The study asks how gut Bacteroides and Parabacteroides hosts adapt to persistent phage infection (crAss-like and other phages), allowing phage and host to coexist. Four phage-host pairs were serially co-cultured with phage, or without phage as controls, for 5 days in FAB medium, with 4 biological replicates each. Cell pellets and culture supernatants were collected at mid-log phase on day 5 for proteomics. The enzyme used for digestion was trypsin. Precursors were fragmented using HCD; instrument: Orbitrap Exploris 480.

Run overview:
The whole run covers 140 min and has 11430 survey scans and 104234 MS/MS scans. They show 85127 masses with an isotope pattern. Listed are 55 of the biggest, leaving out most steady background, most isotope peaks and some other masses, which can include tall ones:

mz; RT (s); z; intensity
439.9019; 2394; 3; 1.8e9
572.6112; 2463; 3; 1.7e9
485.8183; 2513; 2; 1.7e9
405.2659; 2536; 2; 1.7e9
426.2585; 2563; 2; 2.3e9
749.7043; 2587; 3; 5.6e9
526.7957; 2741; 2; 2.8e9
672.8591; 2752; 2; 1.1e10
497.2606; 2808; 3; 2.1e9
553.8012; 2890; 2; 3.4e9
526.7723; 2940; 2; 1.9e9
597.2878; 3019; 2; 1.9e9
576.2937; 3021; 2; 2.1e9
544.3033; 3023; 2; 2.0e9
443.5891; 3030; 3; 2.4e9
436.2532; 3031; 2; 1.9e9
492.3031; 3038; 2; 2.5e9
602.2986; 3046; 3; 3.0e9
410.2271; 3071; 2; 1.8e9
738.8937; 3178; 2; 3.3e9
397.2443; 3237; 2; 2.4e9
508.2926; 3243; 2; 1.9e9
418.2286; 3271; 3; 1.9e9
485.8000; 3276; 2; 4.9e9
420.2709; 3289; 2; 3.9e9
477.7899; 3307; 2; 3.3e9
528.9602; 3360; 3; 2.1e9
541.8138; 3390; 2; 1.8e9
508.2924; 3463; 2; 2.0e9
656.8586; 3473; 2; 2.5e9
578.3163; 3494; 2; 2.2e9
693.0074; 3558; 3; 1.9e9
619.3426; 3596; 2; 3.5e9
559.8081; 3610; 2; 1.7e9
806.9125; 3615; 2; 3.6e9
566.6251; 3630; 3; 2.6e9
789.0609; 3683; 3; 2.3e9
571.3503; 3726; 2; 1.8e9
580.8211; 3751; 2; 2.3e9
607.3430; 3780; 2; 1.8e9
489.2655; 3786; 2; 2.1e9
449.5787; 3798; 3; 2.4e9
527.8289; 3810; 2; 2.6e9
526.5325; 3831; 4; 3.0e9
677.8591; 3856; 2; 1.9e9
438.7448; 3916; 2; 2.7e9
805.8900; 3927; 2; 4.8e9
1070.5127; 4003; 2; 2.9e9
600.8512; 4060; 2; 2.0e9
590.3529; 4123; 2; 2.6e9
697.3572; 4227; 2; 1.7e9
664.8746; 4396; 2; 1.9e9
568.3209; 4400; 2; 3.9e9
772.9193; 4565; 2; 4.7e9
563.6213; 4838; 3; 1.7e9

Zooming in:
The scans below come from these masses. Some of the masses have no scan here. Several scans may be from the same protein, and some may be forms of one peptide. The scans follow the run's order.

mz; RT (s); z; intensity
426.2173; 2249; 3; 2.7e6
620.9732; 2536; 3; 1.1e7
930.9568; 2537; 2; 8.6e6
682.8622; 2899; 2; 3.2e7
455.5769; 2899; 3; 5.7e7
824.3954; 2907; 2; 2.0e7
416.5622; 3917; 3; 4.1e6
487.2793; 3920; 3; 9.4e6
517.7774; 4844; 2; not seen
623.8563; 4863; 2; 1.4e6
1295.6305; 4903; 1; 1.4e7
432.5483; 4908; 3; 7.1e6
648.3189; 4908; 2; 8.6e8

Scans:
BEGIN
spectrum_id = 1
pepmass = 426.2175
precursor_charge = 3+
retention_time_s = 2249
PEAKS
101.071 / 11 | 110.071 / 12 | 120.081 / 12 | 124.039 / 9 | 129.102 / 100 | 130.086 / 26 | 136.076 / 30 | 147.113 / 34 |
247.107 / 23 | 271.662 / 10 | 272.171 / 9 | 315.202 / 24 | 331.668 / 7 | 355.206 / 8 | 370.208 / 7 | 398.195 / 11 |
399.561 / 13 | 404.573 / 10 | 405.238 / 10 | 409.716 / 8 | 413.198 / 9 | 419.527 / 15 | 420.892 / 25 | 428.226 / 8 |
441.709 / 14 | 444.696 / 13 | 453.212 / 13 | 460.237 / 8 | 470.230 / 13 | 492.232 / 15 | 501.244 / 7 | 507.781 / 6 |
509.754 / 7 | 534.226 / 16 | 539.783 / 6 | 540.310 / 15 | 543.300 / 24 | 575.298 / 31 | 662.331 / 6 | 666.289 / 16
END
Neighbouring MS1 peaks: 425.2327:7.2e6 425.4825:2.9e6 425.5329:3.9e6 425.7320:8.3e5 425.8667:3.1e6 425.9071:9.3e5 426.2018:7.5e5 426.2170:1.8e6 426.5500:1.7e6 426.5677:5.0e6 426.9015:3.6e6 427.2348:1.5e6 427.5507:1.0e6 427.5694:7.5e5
Peak annotations: 272.171 = y2+ +PR, 534.226 = y4+ +DM[+15.9949], 662.331 = y5+ +K, 331.668 = y5++, 413.198 = y6++ +Y, 441.709 = y7++ +G, 492.232 = y8++ +T, 355.206 = y3-CH4SO+, 460.237 = y8-CH4SO++, 136.076 = imm(Y)
Call: KYTGYKDM[+15.9949]PR selected as M+2 (confidence 0.90)
Protein: a variant or close relative of Small ribosomal subunit protein uS8 (rpsH, A0A139L2R7, Bacteroides intestinalis)

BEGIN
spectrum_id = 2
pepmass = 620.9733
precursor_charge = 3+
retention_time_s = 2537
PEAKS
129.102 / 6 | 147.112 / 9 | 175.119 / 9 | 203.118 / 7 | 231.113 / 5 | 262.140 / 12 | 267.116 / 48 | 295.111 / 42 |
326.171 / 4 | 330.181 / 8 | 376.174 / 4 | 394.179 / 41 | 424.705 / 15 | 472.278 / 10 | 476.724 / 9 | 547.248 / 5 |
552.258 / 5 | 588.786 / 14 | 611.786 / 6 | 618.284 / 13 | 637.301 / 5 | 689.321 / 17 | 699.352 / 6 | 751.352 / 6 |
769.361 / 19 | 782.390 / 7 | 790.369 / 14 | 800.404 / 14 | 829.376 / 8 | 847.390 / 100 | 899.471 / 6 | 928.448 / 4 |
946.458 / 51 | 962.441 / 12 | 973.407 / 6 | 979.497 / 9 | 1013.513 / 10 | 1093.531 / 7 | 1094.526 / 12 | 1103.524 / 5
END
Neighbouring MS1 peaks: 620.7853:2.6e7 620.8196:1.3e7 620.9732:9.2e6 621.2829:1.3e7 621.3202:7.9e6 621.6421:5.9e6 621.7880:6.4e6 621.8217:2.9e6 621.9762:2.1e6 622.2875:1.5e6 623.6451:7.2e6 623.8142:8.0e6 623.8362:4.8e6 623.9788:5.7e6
Peak annotations: 175.119 = y1+ +R, 637.301 = y5+, 751.352 = y6+ +N, 376.174 = y6++, 424.705 = y7++ +P, 962.441 = y8+ +N, 699.352 = b7+, 800.404 = b8+ +T, 899.471 = b9+ +V, 1013.513 = b10+ +N, 262.140 = b5-H2O++, 782.390 = b8-H2O+, 1093.531 = b11-NH3+
Call: GRNNVSATVNPNFNSNR (confidence 0.90)
Protein: DUF4251 domain-containing protein (DWZ32_07955, A0AB37MDY2, Bacteroides intestinalis)
Likely interfering peptide: M[+15.9949]FVGTAAQEDR [z=2] - 295.111 = b2+, 394.179 = b3+, 547.248 = y4+, 618.284 = y5+, 689.321 = y6+, 790.369 = y7+, 847.390 = y8+, 946.458 = y9+

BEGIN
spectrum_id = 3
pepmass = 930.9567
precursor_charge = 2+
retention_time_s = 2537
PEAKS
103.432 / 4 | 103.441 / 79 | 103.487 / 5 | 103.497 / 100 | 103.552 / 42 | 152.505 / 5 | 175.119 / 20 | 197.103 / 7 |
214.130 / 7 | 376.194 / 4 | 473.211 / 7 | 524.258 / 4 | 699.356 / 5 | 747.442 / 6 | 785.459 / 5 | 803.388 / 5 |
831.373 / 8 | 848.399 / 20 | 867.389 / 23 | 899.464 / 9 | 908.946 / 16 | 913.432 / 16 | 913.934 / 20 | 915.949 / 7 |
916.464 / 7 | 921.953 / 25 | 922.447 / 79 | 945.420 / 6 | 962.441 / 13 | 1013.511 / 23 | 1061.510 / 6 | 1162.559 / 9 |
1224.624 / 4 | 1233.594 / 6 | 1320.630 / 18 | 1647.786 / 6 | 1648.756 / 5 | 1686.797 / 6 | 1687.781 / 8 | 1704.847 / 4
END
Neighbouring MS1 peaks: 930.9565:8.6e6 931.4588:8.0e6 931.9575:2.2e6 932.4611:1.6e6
The same neutral mass as scan 2, at another charge and at about the same time. Shared peaks include scan 2's b7+, b9+, b10+, y1+ and y8+.
Peak annotations: 175.119 = y1+ +R, 376.194 = y3+ +SN, 848.399 = y7+, 962.441 = y8+ +N, 1061.510 = y9+ +V, 1162.559 = y10+ +T, 1233.594 = y11+ +A, 1320.630 = y12+ +S, 1647.786 = y15+ +NNV, 214.130 = b2+ +GR, 699.356 = b7+, 899.464 = b9+ +TV, 1013.511 = b10+ +N, 1686.797 = b16+, 473.211 = y4-NH3+, 831.373 = y7-NH3+, 945.420 = y8-NH3+, 197.103 = b2-NH3+, 524.258 = b5-NH3+, 921.953 = parent-H2O++, 922.447 = parent-NH3++
Call: GRNNVSATVNPNFNSNR (confidence 0.99)
Protein: DUF4251 domain-containing protein (DWZ32_07955, A0AB37MDY2, Bacteroides intestinalis)

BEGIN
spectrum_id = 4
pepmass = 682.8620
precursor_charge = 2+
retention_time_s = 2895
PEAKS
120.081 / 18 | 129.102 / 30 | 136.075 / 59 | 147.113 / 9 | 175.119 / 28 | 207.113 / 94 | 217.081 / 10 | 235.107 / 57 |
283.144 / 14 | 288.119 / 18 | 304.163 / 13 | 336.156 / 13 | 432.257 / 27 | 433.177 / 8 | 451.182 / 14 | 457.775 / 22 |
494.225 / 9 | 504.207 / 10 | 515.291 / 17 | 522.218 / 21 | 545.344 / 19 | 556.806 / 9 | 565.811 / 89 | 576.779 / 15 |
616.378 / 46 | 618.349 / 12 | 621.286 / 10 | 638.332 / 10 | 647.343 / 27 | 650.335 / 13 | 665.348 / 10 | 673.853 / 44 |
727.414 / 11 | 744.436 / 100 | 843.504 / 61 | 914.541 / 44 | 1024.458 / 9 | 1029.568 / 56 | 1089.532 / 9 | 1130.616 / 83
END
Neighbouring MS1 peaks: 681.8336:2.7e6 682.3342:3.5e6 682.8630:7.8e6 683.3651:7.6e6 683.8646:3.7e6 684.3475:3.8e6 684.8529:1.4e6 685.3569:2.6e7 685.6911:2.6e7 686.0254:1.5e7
Peak annotations: 175.119 = y1+ +R, 304.163 = y2+ +E, 432.257 = y3+ +K, 545.344 = y4+ +I, 616.378 = y5+ +A, 744.436 = y6+ +Q, 843.504 = y7+ +V, 914.541 = y8+ +A, 457.775 = y8++, 1029.568 = y9+ +D, 515.291 = y9++, 1130.616 = y10+ +T, 565.811 = y10++, 647.343 = y11++ +Y, 235.107 = b2+ +AY, 336.156 = b3+ +T, 451.182 = b4+ +D, 522.218 = b5+ +A, 621.286 = b6+ +V, 727.414 = y6-NH3+, 556.806 = y10-H2O++, 638.332 = y11-H2O++, 504.207 = b5-H2O+, 207.113 = a2+, 494.225 = a5+, 673.853 = parent-H2O++, 217.081 = int TD, 288.119 = int TDA, 136.075 = imm(Y)
Call: AYTDAVQAIKER (confidence 0.99)
Protein: DUF4251 domain-containing protein (DWZ32_07955, A0AB37MDY2, Bacteroides intestinalis)

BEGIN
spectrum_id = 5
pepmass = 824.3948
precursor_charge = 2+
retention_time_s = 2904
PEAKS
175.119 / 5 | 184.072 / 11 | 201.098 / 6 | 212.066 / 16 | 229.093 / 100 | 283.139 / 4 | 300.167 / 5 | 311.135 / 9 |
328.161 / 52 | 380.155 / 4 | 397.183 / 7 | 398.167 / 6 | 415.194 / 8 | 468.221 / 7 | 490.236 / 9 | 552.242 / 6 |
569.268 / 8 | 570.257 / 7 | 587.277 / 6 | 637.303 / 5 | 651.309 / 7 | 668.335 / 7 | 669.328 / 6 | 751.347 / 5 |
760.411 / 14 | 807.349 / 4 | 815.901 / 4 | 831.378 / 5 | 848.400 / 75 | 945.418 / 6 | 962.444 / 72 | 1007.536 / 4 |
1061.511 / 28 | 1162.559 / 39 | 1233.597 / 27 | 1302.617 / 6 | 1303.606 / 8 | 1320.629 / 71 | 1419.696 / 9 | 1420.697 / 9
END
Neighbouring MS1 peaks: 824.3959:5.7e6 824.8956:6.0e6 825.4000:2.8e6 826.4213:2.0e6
Against scan 2, this peptide measures about 213.12 Da lighter. Recurring here: that scan's y1+, y5+, y6+ and y8+. Moved by the same mass: scan 2's b8+ to 587.277 (b6+ here).
Peak annotations: 175.119 = y1+ +R, 490.236 = y4+ +NSN, 637.303 = y5+ +F, 751.347 = y6+ +N, 848.400 = y7+ +P, 962.444 = y8+ +N, 1061.511 = y9+ +V, 1162.559 = y10+ +T, 1233.597 = y11+ +A, 1320.629 = y12+ +S, 1419.696 = y13+ +V, 229.093 = b2+ +NN, 328.161 = b3+ +V, 415.194 = b4+ +S, 587.277 = b6+ +AT, 831.378 = y7-NH3+, 945.418 = y8-NH3+, 1302.617 = y12-H2O+, 1303.606 = y12-NH3+, 212.066 = b2-NH3+, 311.135 = b3-NH3+, 397.183 = b4-H2O+, 398.167 = b4-NH3+, 468.221 = b5-H2O+, 569.268 = b6-H2O+, 570.257 = b6-NH3+, 668.335 = b7-H2O+, 201.098 = a2+, 300.167 = a3+, 1420.697 = y13+ 13C
Call: NNVSATVNPNFNSNR (confidence 0.99)
Protein: DUF4251 domain-containing protein (DWZ32_07955, A0AB37MDY2, Bacteroides intestinalis)

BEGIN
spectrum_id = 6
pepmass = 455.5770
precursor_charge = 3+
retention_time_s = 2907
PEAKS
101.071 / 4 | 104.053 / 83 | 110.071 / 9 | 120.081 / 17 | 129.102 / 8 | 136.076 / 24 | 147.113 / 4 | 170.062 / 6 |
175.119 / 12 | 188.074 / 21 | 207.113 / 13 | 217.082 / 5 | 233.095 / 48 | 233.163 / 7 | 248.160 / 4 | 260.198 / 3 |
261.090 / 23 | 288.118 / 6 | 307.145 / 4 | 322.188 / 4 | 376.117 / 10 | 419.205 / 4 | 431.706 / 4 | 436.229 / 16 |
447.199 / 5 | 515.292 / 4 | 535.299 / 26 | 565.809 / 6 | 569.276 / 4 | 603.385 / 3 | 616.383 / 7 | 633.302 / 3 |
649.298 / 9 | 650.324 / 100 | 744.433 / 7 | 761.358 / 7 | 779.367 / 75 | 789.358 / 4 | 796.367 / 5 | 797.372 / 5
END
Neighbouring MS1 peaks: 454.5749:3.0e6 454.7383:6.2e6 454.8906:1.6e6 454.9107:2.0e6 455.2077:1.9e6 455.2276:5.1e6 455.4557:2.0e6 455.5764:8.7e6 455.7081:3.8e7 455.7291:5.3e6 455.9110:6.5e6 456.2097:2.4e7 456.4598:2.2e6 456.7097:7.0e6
The same neutral mass as scan 4, at another charge and at about the same time. Recurring here: that scan's y1+, y5+, y6+, y9++ and y10++.
Peak annotations: 175.119 = y1+ +R, 616.383 = y5+, 744.433 = y6+ +Q, 515.292 = y9++ +DAV, 565.809 = y10++ +T, 207.113 = a2+, 101.071 = imm(Q), 136.076 = imm(Y)
Call: AYTDAVQAIKER (confidence 0.90)
Protein: DUF4251 domain-containing protein (DWZ32_07955, A0AB37MDY2, Bacteroides intestinalis)
Likely interfering peptide: MEDVNFR [z=2] - 261.090 = b2+, 322.188 = y2+, 376.117 = b3+, 436.229 = y3+, 535.299 = y4+, 650.324 = y5+, 779.367 = y6+

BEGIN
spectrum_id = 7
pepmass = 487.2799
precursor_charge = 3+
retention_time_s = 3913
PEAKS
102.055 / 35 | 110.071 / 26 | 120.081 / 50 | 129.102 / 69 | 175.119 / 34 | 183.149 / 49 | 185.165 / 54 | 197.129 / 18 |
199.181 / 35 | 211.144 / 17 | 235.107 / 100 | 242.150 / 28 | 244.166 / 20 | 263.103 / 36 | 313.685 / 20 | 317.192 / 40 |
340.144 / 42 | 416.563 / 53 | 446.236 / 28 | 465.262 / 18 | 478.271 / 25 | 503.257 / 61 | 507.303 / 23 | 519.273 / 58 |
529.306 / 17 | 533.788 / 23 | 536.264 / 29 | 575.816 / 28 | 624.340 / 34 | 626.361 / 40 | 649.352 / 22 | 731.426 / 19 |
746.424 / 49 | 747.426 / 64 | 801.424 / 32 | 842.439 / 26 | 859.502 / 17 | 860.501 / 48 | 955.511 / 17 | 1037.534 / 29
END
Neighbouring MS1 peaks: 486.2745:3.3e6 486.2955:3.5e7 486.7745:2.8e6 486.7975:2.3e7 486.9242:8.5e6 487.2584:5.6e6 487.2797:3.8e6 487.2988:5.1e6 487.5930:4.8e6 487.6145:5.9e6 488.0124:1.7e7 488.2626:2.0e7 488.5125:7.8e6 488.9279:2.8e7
Peak annotations: 175.119 = y1+ +R, 507.303 = y4+ +FKG, 1037.534 = y9+, 519.273 = y9++, 575.816 = y10++ +L, 624.340 = y11++ +P, 416.563 = y11+++, 185.165 = a2+, 102.055 = imm(E), 120.081 = imm(F)
Call: LVPLSESNIFKGR (confidence 0.90)
Protein: DUF4251 domain-containing protein (DWZ32_07955, A0AB37MDY2, Bacteroides intestinalis)
Likely interfering peptide: AMHPVLEELKGQIGEAAR [z=4] - 317.192 = y3+, 340.144 = b3+, 446.236 = y4+, 503.257 = y5+, 536.264 = b5+, 649.352 = b6+, 801.424 = y8+

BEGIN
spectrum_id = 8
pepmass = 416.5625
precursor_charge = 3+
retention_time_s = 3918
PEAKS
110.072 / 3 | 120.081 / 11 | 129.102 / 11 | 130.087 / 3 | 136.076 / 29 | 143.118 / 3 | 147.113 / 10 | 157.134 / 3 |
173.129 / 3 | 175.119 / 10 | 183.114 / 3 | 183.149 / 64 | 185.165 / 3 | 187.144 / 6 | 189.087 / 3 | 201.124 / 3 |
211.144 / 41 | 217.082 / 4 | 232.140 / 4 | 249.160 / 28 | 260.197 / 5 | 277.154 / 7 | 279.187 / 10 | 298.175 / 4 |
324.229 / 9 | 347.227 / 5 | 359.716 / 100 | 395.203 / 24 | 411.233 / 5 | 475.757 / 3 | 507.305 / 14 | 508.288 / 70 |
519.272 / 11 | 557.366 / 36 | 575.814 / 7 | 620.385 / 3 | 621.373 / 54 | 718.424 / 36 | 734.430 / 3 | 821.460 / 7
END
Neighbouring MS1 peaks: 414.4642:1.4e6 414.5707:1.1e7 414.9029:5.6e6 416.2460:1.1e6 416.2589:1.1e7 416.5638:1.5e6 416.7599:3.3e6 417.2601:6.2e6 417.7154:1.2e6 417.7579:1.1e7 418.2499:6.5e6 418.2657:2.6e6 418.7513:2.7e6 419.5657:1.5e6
Compared with scan 7, this peptide measures about 212.15 Da lighter. The peaks in common include scan 7's y1+, y4+, y9++ and y10++.
Peak annotations: 175.119 = y1+ +R, 232.140 = y2+ +G, 507.305 = y4+ +FK, 620.385 = y5+ +I, 734.430 = y6+ +N, 821.460 = y7+ +S, 411.233 = y7++, 475.757 = y8++ +E, 519.272 = y9++ +S, 575.814 = y10++ +L, 211.144 = b2+ +PL, 298.175 = b3+ +S, 183.149 = a2+, 120.081 = imm(F)
Call: PLSESNIFKGR (confidence 0.99)
Protein: DUF4251 domain-containing protein (DWZ32_07955, A0AB37MDY2, Bacteroides intestinalis)

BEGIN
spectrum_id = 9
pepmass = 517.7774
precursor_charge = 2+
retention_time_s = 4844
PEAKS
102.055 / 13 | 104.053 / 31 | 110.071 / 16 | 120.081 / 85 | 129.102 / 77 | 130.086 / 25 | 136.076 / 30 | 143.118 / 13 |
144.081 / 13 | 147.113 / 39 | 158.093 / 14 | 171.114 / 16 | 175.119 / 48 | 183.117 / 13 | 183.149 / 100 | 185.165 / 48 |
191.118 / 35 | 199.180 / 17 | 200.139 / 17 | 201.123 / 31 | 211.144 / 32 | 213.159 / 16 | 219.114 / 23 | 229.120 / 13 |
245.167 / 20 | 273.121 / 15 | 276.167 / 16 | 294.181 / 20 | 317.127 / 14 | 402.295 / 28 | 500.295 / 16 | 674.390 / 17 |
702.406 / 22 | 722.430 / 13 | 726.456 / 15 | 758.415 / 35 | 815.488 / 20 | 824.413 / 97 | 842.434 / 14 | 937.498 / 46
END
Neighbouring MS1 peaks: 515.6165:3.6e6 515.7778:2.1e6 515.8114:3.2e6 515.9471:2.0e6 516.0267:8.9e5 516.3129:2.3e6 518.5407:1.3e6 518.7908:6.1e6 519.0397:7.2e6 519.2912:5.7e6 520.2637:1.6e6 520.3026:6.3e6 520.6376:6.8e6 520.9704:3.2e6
Peak annotations: 147.113 = y1+ +K, 294.181 = y2+ +F, 824.413 = y7+, 937.498 = y8+ +L, 211.144 = b2+ +PL, 129.102 = y1-H2O+, 130.086 = y1-NH3+, 183.149 = a2+, 102.055 = imm(E), 120.081 = imm(F)
Call: PLSESNIFK (confidence 0.98)
Protein: DUF4251 domain-containing protein (DWZ32_07955, A0AB37MDY2, Bacteroides intestinalis)

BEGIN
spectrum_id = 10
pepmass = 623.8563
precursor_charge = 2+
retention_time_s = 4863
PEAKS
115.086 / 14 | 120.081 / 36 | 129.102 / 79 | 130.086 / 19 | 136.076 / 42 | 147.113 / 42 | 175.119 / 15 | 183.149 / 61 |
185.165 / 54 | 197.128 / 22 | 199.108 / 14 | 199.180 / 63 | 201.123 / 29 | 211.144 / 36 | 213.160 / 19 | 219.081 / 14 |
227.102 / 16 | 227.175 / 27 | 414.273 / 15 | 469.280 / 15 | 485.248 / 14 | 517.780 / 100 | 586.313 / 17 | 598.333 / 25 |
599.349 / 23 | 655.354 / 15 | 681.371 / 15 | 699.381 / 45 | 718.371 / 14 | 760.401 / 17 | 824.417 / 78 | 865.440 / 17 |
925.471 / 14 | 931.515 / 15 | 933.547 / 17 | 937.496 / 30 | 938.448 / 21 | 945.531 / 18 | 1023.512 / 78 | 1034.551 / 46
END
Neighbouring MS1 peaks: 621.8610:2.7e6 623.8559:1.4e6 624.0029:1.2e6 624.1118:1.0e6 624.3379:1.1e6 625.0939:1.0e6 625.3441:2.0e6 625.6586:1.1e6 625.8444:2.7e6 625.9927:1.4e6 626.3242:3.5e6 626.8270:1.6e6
Compared with scan 9, the neutral mass is about 212.16 Da heavier. The peaks in common include scan 9's y1+, y7+ and y8+.
Peak annotations: 147.113 = y1+ +K, 824.417 = y7+, 937.496 = y8+ +L, 1034.551 = y9+ +P, 517.780 = y9++, 213.160 = b2+ +LV, 129.102 = y1-H2O+, 130.086 = y1-NH3+, 185.165 = a2+, 120.081 = imm(F)
Call: LVPLSESNIFK (confidence 0.90)
Protein: DUF4251 domain-containing protein (DWZ32_07955, A0AB37MDY2, Bacteroides intestinalis)
Likely interfering peptide: NRVDLTPETDVDAILAK [z=3] - 485.248 = b4+, 598.333 = b5+, 699.381 = b6+, 925.471 = b8+, 945.531 = y9+

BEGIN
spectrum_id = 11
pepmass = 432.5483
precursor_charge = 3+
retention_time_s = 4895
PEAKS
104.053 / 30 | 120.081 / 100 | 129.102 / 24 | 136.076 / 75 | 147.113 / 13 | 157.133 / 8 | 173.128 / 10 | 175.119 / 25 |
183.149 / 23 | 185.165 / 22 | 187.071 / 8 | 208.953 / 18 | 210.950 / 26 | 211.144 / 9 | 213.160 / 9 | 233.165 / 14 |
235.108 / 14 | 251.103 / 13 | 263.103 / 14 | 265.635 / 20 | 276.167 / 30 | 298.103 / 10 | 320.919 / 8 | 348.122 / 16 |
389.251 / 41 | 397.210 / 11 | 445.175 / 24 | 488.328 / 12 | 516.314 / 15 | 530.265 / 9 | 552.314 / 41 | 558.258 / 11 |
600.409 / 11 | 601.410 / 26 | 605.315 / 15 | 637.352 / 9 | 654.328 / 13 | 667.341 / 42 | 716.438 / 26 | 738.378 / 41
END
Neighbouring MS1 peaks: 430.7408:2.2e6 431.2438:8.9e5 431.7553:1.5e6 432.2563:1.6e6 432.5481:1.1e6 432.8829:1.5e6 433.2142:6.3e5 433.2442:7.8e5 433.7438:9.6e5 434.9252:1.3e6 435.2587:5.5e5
Peak annotations: 175.119 = y1+ +R, 276.167 = y2+ +T, 389.251 = y3+ +L, 552.314 = y4+ +Y, 667.341 = y5+ +D, 738.378 = y6+ +A, 348.122 = b3+ +MTD, 445.175 = b4+ +P, 558.258 = b5+ +I, 530.265 = a5+, 183.149 = int PI-CO, 187.071 = int AD, 211.144 = int PI, 397.210 = int DPIA, 104.053 = imm(M), 136.076 = imm(Y)
Call: MTDPIADYLTR (confidence 0.99)
Protein: Small ribosomal subunit protein uS8 (rpsH, A0A139L2R7, Bacteroides intestinalis)

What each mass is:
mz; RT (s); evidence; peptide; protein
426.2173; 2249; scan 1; KYTGYKDM[+15.9949]PR selected as M+2; a variant or close relative of rpsH
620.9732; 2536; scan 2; GRNNVSATVNPNFNSNR; DUF4251 domain-containing protein (A0AB37MDY2)
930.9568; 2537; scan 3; GRNNVSATVNPNFNSNR; DUF4251 domain-containing protein (A0AB37MDY2)
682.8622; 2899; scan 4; AYTDAVQAIKER; DUF4251 domain-containing protein (A0AB37MDY2)
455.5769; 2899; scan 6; AYTDAVQAIKER; DUF4251 domain-containing protein (A0AB37MDY2)
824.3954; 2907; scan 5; NNVSATVNPNFNSNR; DUF4251 domain-containing protein (A0AB37MDY2)
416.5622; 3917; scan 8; PLSESNIFKGR; DUF4251 domain-containing protein (A0AB37MDY2)
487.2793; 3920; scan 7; LVPLSESNIFKGR; DUF4251 domain-containing protein (A0AB37MDY2)
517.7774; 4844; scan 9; PLSESNIFK; DUF4251 domain-containing protein (A0AB37MDY2)
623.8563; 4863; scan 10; LVPLSESNIFK; DUF4251 domain-containing protein (A0AB37MDY2)
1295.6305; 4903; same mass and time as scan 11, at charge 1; MTDPIADYLTR; rpsH
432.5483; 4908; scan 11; MTDPIADYLTR; rpsH
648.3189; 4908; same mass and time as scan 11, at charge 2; MTDPIADYLTR; rpsH

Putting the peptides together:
- Scans 1 and 11: 2 peptides of Small ribosomal subunit protein uS8 (rpsH, A0A139L2R7, Bacteroides intestinalis) or of its close relatives.
- Scans 2, 3, 4, 5, 6, 7, 8, 9 and 10: 7 peptides of DUF4251 domain-containing protein (DWZ32_07955, A0AB37MDY2, Bacteroides intestinalis). These scans cover residues 51-62, 155-171 and 178-190 of its 192 residues.